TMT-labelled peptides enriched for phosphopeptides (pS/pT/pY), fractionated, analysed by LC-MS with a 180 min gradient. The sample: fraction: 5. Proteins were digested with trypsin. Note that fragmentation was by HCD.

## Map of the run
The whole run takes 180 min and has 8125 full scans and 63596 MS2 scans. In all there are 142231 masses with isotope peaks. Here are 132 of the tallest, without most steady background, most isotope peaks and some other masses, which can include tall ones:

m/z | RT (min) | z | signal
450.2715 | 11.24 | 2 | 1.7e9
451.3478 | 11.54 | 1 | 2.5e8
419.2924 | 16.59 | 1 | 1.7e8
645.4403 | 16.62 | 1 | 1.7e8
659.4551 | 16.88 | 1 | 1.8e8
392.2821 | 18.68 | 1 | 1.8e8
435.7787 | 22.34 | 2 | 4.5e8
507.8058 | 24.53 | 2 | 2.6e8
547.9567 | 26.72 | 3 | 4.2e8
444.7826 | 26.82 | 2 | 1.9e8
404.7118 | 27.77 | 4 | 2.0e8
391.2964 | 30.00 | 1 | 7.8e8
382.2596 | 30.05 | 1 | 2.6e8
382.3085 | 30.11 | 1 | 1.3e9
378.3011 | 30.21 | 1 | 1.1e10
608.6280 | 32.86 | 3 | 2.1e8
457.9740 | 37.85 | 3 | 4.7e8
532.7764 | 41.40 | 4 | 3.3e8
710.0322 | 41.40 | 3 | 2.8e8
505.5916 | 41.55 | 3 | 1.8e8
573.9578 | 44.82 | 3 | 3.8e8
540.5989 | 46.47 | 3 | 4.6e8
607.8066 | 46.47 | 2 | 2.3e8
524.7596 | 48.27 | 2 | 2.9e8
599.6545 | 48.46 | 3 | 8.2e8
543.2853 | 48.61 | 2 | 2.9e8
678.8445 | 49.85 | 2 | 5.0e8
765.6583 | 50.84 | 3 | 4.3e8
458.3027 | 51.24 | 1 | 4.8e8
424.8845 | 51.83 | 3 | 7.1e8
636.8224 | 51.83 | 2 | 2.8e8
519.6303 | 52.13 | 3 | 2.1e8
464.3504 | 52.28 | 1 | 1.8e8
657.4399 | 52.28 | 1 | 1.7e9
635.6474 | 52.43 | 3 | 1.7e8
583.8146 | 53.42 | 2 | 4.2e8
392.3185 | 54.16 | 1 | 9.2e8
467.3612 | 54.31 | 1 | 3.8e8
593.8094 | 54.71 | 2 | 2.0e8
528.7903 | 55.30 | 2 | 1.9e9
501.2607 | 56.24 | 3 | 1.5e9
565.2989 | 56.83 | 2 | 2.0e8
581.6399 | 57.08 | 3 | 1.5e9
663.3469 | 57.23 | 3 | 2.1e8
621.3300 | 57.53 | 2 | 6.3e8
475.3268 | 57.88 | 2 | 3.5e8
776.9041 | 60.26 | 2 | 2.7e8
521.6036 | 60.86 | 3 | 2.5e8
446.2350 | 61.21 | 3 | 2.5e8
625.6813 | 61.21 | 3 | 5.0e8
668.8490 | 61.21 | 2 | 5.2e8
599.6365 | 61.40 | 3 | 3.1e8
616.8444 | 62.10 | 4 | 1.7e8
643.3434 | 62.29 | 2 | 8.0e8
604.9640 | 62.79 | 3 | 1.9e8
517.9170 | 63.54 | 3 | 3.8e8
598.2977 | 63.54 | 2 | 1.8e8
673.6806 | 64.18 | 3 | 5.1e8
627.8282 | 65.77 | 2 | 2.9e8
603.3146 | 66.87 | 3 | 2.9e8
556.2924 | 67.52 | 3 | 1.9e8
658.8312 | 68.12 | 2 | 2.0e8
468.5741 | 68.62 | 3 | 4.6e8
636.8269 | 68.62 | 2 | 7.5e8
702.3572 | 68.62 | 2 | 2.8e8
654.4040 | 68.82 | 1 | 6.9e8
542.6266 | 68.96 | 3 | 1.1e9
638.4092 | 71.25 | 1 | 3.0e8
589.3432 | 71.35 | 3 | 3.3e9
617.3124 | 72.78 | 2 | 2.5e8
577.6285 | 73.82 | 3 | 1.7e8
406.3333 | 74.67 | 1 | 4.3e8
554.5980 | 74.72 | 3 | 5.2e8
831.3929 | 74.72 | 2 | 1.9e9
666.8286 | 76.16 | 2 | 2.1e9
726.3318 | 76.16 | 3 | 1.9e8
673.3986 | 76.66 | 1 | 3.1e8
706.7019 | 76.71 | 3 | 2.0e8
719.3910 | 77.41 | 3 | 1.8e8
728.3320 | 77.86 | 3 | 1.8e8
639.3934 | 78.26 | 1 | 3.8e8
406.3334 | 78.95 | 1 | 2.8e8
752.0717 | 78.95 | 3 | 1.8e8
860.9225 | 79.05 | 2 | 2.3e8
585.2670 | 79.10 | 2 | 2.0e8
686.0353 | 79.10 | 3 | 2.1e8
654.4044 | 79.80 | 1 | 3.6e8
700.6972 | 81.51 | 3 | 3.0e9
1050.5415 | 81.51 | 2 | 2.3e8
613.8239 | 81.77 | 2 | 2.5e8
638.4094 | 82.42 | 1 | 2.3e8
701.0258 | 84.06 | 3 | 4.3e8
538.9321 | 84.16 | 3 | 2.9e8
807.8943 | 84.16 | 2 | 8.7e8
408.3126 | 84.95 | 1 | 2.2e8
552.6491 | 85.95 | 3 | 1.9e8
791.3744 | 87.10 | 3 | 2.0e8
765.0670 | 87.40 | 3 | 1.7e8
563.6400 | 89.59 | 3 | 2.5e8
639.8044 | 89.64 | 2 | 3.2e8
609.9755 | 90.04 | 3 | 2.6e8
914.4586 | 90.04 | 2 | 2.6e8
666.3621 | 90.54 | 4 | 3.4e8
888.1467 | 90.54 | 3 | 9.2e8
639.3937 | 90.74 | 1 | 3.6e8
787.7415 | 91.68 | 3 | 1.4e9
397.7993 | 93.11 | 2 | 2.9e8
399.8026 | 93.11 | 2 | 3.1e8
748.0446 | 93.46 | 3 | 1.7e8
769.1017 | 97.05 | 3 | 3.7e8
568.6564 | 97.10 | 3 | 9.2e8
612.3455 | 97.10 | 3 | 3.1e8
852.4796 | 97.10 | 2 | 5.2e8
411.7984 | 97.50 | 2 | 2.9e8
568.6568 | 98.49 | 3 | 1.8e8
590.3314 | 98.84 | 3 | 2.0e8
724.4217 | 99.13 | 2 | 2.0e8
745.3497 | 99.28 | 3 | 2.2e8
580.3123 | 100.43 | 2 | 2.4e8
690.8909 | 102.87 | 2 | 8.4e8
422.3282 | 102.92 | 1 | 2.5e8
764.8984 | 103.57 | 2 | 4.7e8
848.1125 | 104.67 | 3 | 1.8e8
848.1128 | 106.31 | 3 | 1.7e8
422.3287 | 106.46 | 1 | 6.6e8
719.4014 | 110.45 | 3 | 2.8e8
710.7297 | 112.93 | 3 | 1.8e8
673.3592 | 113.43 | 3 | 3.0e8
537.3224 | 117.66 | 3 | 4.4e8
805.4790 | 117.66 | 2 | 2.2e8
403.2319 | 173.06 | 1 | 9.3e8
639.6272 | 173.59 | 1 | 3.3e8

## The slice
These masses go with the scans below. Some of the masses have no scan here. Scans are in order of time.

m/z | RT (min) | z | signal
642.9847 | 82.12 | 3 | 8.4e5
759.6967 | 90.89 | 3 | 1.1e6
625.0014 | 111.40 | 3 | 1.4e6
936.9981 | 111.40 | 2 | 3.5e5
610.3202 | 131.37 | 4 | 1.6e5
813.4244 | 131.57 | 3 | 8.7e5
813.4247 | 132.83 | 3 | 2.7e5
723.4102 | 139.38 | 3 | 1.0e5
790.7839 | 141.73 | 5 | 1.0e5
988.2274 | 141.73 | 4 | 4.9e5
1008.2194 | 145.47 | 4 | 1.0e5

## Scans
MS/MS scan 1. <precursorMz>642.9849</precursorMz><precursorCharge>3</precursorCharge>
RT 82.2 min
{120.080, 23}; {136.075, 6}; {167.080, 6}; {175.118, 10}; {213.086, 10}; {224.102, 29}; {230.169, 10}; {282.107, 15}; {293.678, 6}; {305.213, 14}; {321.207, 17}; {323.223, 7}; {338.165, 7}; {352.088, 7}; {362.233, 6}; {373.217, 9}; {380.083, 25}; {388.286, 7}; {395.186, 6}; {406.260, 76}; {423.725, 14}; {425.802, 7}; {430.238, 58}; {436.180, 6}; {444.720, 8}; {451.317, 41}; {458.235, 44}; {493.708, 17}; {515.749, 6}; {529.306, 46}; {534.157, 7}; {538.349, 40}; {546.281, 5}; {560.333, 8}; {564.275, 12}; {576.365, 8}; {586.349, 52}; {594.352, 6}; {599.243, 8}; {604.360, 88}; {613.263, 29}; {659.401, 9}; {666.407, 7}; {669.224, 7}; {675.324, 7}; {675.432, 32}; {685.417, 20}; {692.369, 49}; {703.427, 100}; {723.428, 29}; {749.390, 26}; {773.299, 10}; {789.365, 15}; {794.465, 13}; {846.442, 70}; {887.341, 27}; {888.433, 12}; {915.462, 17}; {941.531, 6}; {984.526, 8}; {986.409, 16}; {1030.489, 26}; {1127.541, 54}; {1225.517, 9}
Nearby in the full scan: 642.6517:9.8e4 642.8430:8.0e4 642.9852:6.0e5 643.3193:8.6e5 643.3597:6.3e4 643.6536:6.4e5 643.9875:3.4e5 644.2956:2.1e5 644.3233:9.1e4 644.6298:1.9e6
Assignments:
* 451.317 = y1 +K[TMTpro]
* 538.349 = y2 +S
* 666.407 = y3 +Q
* 723.428 = y4 +G
* 794.465 = y5 +A
* 941.531 = y6 +F
* 773.299 = b4
* 887.341 = b5 +N
* 986.409 = b6 +V
* 546.281 = b3-H3PO4
* 675.324 = b4-H3PO4
* 789.365 = b5-H3PO4
* 888.433 = b6-H3PO4
* 120.080 = immonium F
* 305.213 = cleaved tag
ID: [TMTpro]-S[Phospho]DGENVFAGQSK[TMTpro]
Conf.: 90%

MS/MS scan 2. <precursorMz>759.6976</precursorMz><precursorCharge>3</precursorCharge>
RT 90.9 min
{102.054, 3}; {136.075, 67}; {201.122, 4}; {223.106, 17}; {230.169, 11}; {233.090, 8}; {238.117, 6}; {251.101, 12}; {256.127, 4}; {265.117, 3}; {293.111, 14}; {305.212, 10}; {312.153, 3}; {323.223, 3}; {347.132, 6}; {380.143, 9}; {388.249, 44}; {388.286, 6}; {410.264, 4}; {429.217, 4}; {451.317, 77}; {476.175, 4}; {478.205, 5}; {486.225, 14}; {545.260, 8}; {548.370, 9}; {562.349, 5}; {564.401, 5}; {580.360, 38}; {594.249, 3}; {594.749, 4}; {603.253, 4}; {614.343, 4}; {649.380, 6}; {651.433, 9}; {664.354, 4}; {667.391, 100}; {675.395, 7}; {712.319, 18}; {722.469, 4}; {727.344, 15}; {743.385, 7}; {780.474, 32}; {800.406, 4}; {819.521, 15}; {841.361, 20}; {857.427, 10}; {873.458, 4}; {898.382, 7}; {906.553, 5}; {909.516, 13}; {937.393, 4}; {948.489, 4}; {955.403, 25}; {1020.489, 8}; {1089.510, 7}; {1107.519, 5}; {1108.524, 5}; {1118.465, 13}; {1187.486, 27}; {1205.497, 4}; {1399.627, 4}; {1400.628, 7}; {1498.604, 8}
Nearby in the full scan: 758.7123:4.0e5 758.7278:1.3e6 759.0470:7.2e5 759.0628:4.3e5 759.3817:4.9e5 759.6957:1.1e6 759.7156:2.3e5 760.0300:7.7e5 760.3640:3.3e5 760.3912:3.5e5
Assignments:
* 451.317 = y1 +K[TMTpro]
* 580.360 = y2 +E
* 667.391 = y3 +S
* 780.474 = y4 +I
* 909.516 = y5 +E
* 486.225 = b1 +[TMTpro]-T[Phospho]
* 712.319 = b3 +PE
* 841.361 = b4 +E
* 898.382 = b5 +G
* 955.403 = b6 +G
* 1118.465 = b7 +Y
* 1205.497 = b8 +S
* 562.349 = y2-H2O
* 649.380 = y3-H2O
* 614.343 = b3-H3PO4
* 743.385 = b4-H3PO4
* 800.406 = b5-H3PO4
* 857.427 = b6-H3PO4
* 937.393 = b6-H2O
* 1020.489 = b7-H3PO4
* 1107.519 = b8-H3PO4
* 1187.486 = b8-H2O
* 1399.627 = b10-H3PO4
* 201.122 = int(IS)
* 223.106 = int(YS-CO)
* 233.090 = int(YS-H2O)
* 251.101 = int(YS)
* 265.117 = int(YE-CO)
* 293.111 = int(YE)
* 380.143 = int(SYE)
* 102.054 = immonium E
* 136.075 = immonium Y
* 305.212 = cleaved tag
* 1108.524 = b8-H3PO4 M+1
ID: [TMTpro]-T[Phospho]PEEGGYSYEISEK[TMTpro]
Conf.: 99%

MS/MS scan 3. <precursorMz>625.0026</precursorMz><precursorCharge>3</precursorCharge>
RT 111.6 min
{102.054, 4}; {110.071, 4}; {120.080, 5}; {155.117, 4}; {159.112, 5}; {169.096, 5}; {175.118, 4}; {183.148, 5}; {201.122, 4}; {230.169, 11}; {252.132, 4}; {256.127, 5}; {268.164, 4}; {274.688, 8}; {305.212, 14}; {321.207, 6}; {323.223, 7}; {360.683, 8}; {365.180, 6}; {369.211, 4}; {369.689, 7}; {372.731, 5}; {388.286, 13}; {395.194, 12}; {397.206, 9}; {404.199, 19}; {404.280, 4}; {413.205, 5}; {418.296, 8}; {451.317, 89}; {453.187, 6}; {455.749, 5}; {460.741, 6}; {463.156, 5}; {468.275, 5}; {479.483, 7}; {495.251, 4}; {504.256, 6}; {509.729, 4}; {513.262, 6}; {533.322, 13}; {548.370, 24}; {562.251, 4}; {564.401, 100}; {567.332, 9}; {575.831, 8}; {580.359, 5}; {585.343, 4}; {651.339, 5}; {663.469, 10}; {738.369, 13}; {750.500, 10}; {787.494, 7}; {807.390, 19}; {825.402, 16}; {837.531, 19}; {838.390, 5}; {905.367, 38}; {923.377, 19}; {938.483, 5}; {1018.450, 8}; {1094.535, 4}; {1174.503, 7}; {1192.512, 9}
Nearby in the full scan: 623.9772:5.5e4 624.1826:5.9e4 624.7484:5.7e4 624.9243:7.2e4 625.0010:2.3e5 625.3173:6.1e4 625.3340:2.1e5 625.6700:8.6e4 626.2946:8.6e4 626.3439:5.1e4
Assignments:
* 451.317 = y1 +K[TMTpro]
* 564.401 = y2 +L
* 663.469 = y3 +V
* 750.500 = y4 +S
* 837.531 = y5 +S
* 468.275 = b1 +[TMTpro]-Y
* 923.377 = b5
* 651.339 = b3-H3PO4
* 738.369 = b4-H3PO4
* 825.402 = b5-H3PO4
* 905.367 = b5-H2O
* 938.483 = b6-H3PO4
* 1018.450 = b6-H2O
* 1192.512 = b8-H2O
* 201.122 = int(SI)
* 305.212 = cleaved tag
ID: [TMTpro]-YNS[Phospho]SSISSVLK[TMTpro]
Conf.: 90%
Could also be: [TMTpro]-YNSS[Phospho]SISSVLK[TMTpro], 5%
Localization is not certain.

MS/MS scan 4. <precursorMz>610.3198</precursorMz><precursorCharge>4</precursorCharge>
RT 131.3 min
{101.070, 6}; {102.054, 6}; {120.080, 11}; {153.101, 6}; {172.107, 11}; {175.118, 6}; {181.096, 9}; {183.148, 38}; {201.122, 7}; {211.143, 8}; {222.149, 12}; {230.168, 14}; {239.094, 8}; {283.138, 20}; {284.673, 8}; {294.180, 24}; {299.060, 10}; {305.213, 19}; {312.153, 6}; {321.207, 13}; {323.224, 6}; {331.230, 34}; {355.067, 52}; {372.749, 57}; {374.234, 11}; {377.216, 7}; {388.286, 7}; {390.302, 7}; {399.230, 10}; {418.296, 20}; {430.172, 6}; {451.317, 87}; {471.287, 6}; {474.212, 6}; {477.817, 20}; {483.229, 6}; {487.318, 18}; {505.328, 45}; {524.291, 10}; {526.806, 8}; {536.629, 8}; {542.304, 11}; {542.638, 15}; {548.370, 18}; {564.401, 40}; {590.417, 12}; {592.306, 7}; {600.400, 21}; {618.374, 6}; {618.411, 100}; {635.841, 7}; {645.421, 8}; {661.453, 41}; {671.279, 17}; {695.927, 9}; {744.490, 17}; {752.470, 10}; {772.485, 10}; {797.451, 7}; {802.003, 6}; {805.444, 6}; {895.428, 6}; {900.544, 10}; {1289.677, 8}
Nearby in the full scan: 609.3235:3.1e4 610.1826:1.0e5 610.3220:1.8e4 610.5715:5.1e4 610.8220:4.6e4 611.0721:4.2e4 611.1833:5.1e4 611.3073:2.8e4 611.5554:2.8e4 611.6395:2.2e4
Assignments:
* 451.317 = y1 +K[TMTpro]
* 564.401 = y2 +L
* 661.453 = y3 +P
* 331.230 = y3++
* 526.806 = y6++ +PIT[Phospho]
* 418.296 = b1 +[TMTpro]-I
* 505.328 = b2 +S
* 618.411 = b3 +L
* 772.485 = b5 +PG
* 900.544 = b6 +Q
* 744.490 = y4-H3PO4
* 372.749 = y4-H3PO4++
* 477.817 = y6-H3PO4++
* 487.318 = b2-H2O
* 600.400 = b3-H2O
* 390.302 = a1
* 590.417 = a3
* 183.148 = int(LP-CO)
* 201.122 = int(SL)
* 211.143 = int(LP)
* 283.138 = int(PGQ)
* 430.172 = int(PGQM[Oxidation])
* 101.070 = immonium Q
* 305.213 = cleaved tag
ID: [TMTpro]-ISLPGQM[Oxidation]TGT[Phospho]PIT[Phospho]PLK[TMTpro]
Conf.: 80%
Could also be: [TMTpro]-ISLPGQM[Oxidation]T[Phospho]GTPIT[Phospho]PLK[TMTpro], 20%
Localization is not certain.

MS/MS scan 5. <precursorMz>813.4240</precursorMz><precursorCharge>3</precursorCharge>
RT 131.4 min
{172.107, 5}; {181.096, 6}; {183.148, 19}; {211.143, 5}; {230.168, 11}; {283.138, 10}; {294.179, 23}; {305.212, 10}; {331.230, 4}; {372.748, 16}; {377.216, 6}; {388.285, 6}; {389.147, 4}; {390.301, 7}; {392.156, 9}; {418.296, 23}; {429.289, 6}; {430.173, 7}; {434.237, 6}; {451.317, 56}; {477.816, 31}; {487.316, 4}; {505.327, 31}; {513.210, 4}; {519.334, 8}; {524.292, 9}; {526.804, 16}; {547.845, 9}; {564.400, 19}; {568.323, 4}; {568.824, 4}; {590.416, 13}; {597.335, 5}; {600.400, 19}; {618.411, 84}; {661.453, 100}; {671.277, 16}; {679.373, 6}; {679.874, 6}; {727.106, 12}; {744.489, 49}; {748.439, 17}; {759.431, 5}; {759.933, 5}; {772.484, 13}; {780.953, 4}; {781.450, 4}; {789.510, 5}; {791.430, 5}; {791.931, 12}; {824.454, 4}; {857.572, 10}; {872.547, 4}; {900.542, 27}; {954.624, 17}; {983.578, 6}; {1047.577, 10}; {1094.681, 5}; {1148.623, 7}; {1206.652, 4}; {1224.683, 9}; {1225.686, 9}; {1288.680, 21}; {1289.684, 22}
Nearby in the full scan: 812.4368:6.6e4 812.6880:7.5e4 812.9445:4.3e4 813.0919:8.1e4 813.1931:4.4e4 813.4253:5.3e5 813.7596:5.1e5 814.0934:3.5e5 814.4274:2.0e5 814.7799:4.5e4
Assignments:
* 451.317 = y1 +K[TMTpro]
* 564.400 = y2 +L
* 661.453 = y3 +P
* 331.230 = y3++
* 526.804 = y6++ +PIT[Phospho]
* 418.296 = b1 +[TMTpro]-I
* 505.327 = b2 +S
* 618.411 = b3 +L
* 772.484 = b5 +PG
* 900.542 = b6 +Q
* 1047.577 = b7 +M[Oxidation]
* 1148.623 = b8 +T
* 744.489 = y4-H3PO4
* 824.454 = y4-H2O
* 372.748 = y4-H3PO4++
* 857.572 = y5-H3PO4
* 429.289 = y5-H3PO4++
* 954.624 = y6-H3PO4
* 477.816 = y6-H3PO4++
* 568.323 = y7-H3PO4++
* 487.316 = b2-H2O
* 600.400 = b3-H2O
* 983.578 = b7-CH4SO
* 1288.680 = b10-H3PO4
* 390.301 = a1
* 590.416 = a3
* 872.547 = a6
* 183.148 = int(LP-CO)
* 211.143 = int(LP)
* 283.138 = int(PGQ)
* 392.156 = int(T[Phospho]PI)
* 430.173 = int(PGQM[Oxidation])
* 305.212 = cleaved tag
* 568.824 = y7-H3PO4++ M+1
* 1289.684 = b10-H3PO4 M+1
ID: [TMTpro]-ISLPGQM[Oxidation]TGT[Phospho]PIT[Phospho]PLK[TMTpro]
Conf.: 98%

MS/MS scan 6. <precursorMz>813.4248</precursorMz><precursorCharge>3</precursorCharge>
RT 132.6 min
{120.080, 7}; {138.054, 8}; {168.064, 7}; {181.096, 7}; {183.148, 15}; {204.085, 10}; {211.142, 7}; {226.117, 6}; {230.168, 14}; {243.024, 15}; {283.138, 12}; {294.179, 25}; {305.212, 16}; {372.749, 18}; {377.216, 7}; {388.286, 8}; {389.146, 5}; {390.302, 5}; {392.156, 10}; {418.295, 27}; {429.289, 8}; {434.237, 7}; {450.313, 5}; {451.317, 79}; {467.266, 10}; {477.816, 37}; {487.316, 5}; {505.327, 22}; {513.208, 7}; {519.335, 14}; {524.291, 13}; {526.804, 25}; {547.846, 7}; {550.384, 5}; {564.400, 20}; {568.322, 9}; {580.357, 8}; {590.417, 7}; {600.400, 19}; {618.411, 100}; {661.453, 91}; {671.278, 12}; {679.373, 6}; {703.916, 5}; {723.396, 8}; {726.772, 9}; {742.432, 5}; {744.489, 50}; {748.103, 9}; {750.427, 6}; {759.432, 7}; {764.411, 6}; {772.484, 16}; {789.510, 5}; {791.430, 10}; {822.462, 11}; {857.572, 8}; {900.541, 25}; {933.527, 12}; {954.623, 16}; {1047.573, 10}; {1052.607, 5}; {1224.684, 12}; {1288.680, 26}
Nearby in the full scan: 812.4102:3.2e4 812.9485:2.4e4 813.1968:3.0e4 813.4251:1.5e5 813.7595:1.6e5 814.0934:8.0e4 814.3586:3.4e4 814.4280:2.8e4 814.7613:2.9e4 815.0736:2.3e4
The same precursor as scan 5. The peaks in common include that scan's b3, b5, b6, b7, y1, y2, y3 and y6++.
Assignments:
* 451.317 = y1 +K[TMTpro]
* 564.400 = y2 +L
* 661.453 = y3 +P
* 1052.607 = y6 +PIT[Phospho]
* 526.804 = y6++
* 418.295 = b1 +[TMTpro]-I
* 505.327 = b2 +S
* 618.411 = b3 +L
* 772.484 = b5 +PG
* 900.541 = b6 +Q
* 1047.573 = b7 +M[Oxidation]
* 744.489 = y4-H3PO4
* 372.749 = y4-H3PO4++
* 857.572 = y5-H3PO4
* 429.289 = y5-H3PO4++
* 954.623 = y6-H3PO4
* 477.816 = y6-H3PO4++
* 568.322 = y7-H3PO4++
* 487.316 = b2-H2O
* 600.400 = b3-H2O
* 1288.680 = b10-H3PO4
* 390.302 = a1
* 590.417 = a3
* 183.148 = int(LP-CO)
* 211.142 = int(LP)
* 283.138 = int(PGQ)
* 392.156 = int(T[Phospho]PI)
* 305.212 = cleaved tag
ID: [TMTpro]-ISLPGQM[Oxidation]TGT[Phospho]PIT[Phospho]PLK[TMTpro]
Conf.: 90%
Could also be: [TMTpro]-ISLPGQM[Oxidation]T[Phospho]GTPIT[Phospho]PLK[TMTpro], 10%
Localization is not certain.

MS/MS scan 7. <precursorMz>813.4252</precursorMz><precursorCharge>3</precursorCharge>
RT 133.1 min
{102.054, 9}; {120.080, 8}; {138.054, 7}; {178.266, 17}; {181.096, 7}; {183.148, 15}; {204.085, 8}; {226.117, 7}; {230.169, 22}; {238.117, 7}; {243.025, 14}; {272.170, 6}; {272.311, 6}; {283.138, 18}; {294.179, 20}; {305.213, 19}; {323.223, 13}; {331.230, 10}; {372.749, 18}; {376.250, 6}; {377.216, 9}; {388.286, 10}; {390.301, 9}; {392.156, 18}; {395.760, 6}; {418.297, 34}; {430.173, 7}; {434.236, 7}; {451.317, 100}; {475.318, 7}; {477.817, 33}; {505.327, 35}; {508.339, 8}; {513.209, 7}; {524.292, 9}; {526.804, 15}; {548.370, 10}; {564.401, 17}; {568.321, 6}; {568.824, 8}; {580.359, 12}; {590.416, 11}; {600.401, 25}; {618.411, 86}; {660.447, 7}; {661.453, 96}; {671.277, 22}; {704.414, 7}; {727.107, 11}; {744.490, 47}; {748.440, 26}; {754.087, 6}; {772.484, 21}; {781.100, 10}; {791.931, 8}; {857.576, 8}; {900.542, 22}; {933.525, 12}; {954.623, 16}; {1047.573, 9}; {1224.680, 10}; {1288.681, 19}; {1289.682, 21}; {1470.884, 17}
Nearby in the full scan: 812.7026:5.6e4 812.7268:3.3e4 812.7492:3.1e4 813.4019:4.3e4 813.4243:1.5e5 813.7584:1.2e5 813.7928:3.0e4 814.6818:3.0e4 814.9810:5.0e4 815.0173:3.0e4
Same precursor as scan 6. Recurring here: that scan's b3, b5, b6, b7, y1, y2, y3 and y6++.
Assignments:
* 451.317 = y1 +K[TMTpro]
* 564.401 = y2 +L
* 661.453 = y3 +P
* 331.230 = y3++
* 526.804 = y6++ +PIT[Phospho]
* 418.297 = b1 +[TMTpro]-I
* 505.327 = b2 +S
* 618.411 = b3 +L
* 772.484 = b5 +PG
* 900.542 = b6 +Q
* 1047.573 = b7 +M[Oxidation]
* 744.490 = y4-H3PO4
* 372.749 = y4-H3PO4++
* 857.576 = y5-H3PO4
* 954.623 = y6-H3PO4
* 477.817 = y6-H3PO4++
* 568.321 = y7-H3PO4++
* 600.401 = b3-H2O
* 1288.681 = b10-H3PO4
* 390.301 = a1
* 590.416 = a3
* 283.138 = int(PGQ)
* 392.156 = int(T[Phospho]PI)
* 430.173 = int(PGQM[Oxidation])
* 305.213 = cleaved tag
* 568.824 = y7-H3PO4++ M+1
* 1289.682 = b10-H3PO4 M+1
ID: [TMTpro]-ISLPGQM[Oxidation]TGT[Phospho]PIT[Phospho]PLK[TMTpro]
Conf.: 90%
Could also be: [TMTpro]-ISLPGQM[Oxidation]T[Phospho]GTPIT[Phospho]PLK[TMTpro], 5%
Localization is not certain.

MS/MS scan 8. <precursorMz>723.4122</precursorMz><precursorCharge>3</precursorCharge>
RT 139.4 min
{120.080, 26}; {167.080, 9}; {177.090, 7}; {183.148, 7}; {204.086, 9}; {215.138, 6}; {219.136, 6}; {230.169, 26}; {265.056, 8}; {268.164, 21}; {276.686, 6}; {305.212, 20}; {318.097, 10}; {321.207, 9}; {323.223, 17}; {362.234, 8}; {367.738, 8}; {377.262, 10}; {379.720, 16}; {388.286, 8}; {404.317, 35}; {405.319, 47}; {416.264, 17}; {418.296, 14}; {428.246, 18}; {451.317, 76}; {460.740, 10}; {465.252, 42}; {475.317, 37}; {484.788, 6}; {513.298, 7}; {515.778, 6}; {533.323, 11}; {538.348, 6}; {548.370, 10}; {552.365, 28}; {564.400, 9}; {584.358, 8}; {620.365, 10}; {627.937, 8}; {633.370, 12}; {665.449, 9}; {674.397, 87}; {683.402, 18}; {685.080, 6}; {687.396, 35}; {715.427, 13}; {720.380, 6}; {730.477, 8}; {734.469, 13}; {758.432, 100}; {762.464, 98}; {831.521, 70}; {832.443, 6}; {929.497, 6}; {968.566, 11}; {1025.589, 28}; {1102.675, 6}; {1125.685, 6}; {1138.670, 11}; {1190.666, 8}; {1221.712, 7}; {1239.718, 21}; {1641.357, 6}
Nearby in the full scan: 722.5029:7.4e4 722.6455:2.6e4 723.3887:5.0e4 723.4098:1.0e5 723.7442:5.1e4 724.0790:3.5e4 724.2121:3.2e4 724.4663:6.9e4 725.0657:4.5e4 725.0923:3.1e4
Assignments:
* 451.317 = y1 +K[TMTpro]
* 552.365 = y2 +T
* 276.686 = y2++
* 665.449 = y3 +L
* 832.443 = y4 +S[Phospho]
* 929.497 = y5 +P
* 465.252 = y5++
* 515.778 = y6++ +T
* 362.234 = b1 +[TMTpro]-G
* 475.317 = b2 +L
* 687.396 = b4 +PD
* 758.432 = b5 +A
* 968.566 = b7 +PL
* 1025.589 = b8 +G
* 1138.670 = b9 +L
* 1239.718 = b10 +T
* 734.469 = y4-H3PO4
* 367.738 = y4-H3PO4++
* 831.521 = y5-H3PO4
* 416.264 = y5-H3PO4++
* 1102.675 = y8-H3PO4
* 1221.712 = b10-H2O
* 215.138 = int(LT)
* 265.056 = int(PS[Phospho])
* 268.164 = int(PLG)
* 305.212 = cleaved tag
ID: [TMTpro]-GLPDAPLGLTPS[Phospho]LTK[TMTpro]
Conf.: 99%

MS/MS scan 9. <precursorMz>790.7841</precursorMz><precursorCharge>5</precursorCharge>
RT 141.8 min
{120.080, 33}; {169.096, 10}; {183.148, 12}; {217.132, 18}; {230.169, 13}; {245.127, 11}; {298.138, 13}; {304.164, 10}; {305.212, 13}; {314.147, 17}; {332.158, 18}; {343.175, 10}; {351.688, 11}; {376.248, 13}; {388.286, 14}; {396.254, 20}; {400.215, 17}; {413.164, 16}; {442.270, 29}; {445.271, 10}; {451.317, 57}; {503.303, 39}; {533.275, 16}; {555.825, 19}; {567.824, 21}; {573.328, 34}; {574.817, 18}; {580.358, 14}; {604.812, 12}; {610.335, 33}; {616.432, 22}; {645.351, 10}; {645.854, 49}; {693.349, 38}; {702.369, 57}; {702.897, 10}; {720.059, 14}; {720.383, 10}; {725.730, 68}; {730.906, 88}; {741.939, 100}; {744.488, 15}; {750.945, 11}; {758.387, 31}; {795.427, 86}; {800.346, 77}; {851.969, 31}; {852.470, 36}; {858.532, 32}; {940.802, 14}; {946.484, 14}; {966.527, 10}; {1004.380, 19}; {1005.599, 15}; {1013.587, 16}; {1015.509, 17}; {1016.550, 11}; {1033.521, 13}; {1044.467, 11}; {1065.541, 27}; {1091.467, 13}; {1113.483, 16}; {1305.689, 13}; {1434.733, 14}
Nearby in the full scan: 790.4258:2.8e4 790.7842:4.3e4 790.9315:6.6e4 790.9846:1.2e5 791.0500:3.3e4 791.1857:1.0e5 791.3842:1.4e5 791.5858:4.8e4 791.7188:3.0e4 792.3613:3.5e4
Assignments:
* 451.317 = y1 +K[TMTpro]
* 396.254 = y4++ +RPS
* 574.817 = y7++ +NQD
* 610.335 = y8++ +A
* 645.854 = y9++ +A
* 730.906 = y11++ +GL
* 795.427 = y12++ +E
* 851.969 = y13++ +L
* 1016.550 = y16++ +TDL
* 376.248 = b1 +[TMTpro]-A
* 800.346 = b4 +S[Phospho]QE
* 1044.467 = b6 +PF
* 445.271 = b2-H3PO4
* 573.328 = b3-H3PO4
* 702.369 = b4-H3PO4
* 946.484 = b6-H3PO4
* 1033.521 = b7-H3PO4
* 1113.483 = b7-H2O
* 169.096 = int(PA)
* 217.132 = int(PF-CO)
* 245.127 = int(PF)
* 298.138 = int(PAE)
* 314.147 = int(PFS-H2O)
* 332.158 = int(PFS)
* 413.164 = int(PAED)
* 120.080 = immonium F
* 305.212 = cleaved tag
* 852.470 = y13++ M+1
ID: [TMTpro]-AS[Phospho]QEPFSPAEDVM[Oxidation]ETDLLEGLAANQDRPSK[TMTpro]
Conf.: 98%

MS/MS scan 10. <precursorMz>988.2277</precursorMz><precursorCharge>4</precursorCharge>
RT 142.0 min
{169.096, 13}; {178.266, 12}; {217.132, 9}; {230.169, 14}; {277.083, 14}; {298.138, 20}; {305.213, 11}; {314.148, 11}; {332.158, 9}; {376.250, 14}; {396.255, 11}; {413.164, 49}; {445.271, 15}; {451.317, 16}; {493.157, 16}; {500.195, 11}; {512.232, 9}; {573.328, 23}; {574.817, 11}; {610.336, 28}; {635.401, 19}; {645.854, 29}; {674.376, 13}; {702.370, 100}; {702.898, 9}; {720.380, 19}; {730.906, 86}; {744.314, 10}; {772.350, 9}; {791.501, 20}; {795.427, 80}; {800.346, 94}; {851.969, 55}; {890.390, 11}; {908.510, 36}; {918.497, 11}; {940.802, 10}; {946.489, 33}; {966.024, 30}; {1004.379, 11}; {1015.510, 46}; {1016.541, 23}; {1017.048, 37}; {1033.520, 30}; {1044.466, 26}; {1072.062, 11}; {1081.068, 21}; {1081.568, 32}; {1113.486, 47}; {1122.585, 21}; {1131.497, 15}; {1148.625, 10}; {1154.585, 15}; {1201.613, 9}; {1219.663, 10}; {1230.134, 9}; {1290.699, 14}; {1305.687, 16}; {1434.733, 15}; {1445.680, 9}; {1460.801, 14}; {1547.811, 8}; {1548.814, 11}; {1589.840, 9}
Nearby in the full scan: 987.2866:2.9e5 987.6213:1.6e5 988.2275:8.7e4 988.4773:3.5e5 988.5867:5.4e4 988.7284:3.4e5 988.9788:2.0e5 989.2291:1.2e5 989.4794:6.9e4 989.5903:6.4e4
The same neutral mass as scan 9, in a different charge state and at about the same time. Shared peaks include that scan's y4++, y7++, y8++, y9++, y11++, y12++, y13++ and y16++.
Assignments:
* 451.317 = y1 +K[TMTpro]
* 635.401 = y3 +PS
* 791.501 = y4 +R
* 396.255 = y4++
* 1148.625 = y7 +NQD
* 574.817 = y7++
* 1219.663 = y8 +A
* 610.336 = y8++
* 1290.699 = y9 +A
* 645.854 = y9++
* 1460.801 = y11 +GL
* 730.906 = y11++
* 1589.840 = y12 +E
* 795.427 = y12++
* 851.969 = y13++ +L
* 908.510 = y14++ +L
* 966.024 = y15++ +D
* 1016.541 = y16++ +T
* 1081.068 = y17++ +E
* 1154.585 = y18++ +M[Oxidation]
* 376.250 = b1 +[TMTpro]-A
* 800.346 = b4 +S[Phospho]QE
* 1044.466 = b6 +PF
* 1131.497 = b7 +S
* 1072.062 = y17-H2O++
* 1122.585 = y18-CH4SO++
* 445.271 = b2-H3PO4
* 573.328 = b3-H3PO4
* 702.370 = b4-H3PO4
* 946.489 = b6-H3PO4
* 1033.520 = b7-H3PO4
* 1113.486 = b7-H2O
* 1201.613 = b9-H3PO4
* 1445.680 = b11-H3PO4
* 772.350 = a4
* 169.096 = int(PA)
* 277.083 = int(M[Oxidation]E)
* 298.138 = int(PAE)
* 314.148 = int(PFS-H2O)
* 332.158 = int(PFS)
* 413.164 = int(PAED)
* 493.157 = int(M[Oxidation]ETD)
* 512.232 = int(PAEDV)
* 305.213 = cleaved tag
* 1017.048 = y16++ M+1
* 1081.568 = y17++ M+1
ID: [TMTpro]-AS[Phospho]QEPFSPAEDVM[Oxidation]ETDLLEGLAANQDRPSK[TMTpro]
Conf.: 98%

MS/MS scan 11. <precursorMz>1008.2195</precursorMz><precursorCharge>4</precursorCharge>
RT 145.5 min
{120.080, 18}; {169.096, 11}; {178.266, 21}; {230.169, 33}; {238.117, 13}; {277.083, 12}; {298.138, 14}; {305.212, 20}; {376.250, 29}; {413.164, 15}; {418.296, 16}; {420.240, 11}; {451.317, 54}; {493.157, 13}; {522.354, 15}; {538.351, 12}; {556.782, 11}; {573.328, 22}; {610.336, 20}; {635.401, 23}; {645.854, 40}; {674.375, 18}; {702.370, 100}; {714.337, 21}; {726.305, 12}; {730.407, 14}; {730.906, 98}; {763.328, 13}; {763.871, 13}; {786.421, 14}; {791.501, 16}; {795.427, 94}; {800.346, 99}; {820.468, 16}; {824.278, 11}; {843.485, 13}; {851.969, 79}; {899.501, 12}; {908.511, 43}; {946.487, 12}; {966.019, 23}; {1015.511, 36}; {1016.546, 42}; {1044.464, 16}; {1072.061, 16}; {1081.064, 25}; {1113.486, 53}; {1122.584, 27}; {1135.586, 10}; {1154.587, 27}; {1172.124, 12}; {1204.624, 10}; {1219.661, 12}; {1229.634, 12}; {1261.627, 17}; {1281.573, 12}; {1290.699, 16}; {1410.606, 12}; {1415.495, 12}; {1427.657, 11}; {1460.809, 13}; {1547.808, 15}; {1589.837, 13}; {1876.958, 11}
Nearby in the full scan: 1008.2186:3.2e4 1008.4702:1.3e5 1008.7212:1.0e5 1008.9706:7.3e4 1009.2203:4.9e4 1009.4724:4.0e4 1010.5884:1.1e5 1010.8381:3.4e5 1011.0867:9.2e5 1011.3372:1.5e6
Relative to scan 9, the neutral mass is about 79.96 Da heavier. The peaks in common include scan 9's b6, y1, y8++, y9++, y11++, y12++, y13++ and y16++.
Assignments:
* 451.317 = y1 +K[TMTpro]
* 538.351 = y2 +S
* 635.401 = y3 +P
* 791.501 = y4 +R
* 1219.661 = y8
* 610.336 = y8++
* 1290.699 = y9 +A
* 645.854 = y9++
* 1460.809 = y11 +GL
* 730.906 = y11++
* 1589.837 = y12 +E
* 795.427 = y12++
* 851.969 = y13++ +L
* 908.511 = y14++ +L
* 966.019 = y15++ +D
* 1016.546 = y16++ +T
* 1081.064 = y17++ +E
* 1154.587 = y18++ +M[Oxidation]
* 1261.627 = y20++ +DV
* 376.250 = b1 +[TMTpro]-A
* 800.346 = b4 +S[Phospho]QE
* 1044.464 = b6 +PF
* 786.421 = y12-H2O++
* 899.501 = y14-H2O++
* 1072.061 = y17-H2O++
* 1122.584 = y18-CH4SO++
* 1229.634 = y20-CH4SO++
* 573.328 = b3-H3PO4
* 702.370 = b4-H3PO4
* 946.487 = b6-H3PO4
* 1113.486 = b7-H3PO4
* 1281.573 = b9-H3PO4
* 1410.606 = b10-H3PO4
* 169.096 = int(PA)
* 277.083 = int(M[Oxidation]E)
* 298.138 = int(PAE)
* 413.164 = int(PAED)
* 493.157 = int(M[Oxidation]ETD)
* 120.080 = immonium F
* 305.212 = cleaved tag
ID: [TMTpro]-AS[Phospho]QEPFS[Phospho]PAEDVM[Oxidation]ETDLLEGLAANQDRPSK[TMTpro]
Conf.: 95%

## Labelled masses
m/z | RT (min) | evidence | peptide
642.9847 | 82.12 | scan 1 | [TMTpro]-S[Phospho]DGENVFAGQSK[TMTpro]
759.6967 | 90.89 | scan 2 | [TMTpro]-T[Phospho]PEEGGYSYEISEK[TMTpro]
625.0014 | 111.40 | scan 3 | [TMTpro]-YNS[Phospho]SSISSVLK[TMTpro] (site uncertain)
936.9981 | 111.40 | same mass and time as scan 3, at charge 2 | [TMTpro]-YNS[Phospho]SSISSVLK[TMTpro] (site uncertain)
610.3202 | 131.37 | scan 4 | [TMTpro]-ISLPGQM[Oxidation]TGT[Phospho]PIT[Phospho]PLK[TMTpro] (site uncertain)
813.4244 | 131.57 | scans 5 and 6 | [TMTpro]-ISLPGQM[Oxidation]TGT[Phospho]PIT[Phospho]PLK[TMTpro]
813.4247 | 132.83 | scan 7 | [TMTpro]-ISLPGQM[Oxidation]TGT[Phospho]PIT[Phospho]PLK[TMTpro] (site uncertain)
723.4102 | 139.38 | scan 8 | [TMTpro]-GLPDAPLGLTPS[Phospho]LTK[TMTpro]
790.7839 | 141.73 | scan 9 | [TMTpro]-AS[Phospho]QEPFSPAEDVM[Oxidation]ETDLLEGLAANQDRPSK[TMTpro]
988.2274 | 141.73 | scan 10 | [TMTpro]-AS[Phospho]QEPFSPAEDVM[Oxidation]ETDLLEGLAANQDRPSK[TMTpro]
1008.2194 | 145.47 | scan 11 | [TMTpro]-AS[Phospho]QEPFS[Phospho]PAEDVM[Oxidation]ETDLLEGLAANQDRPSK[TMTpro]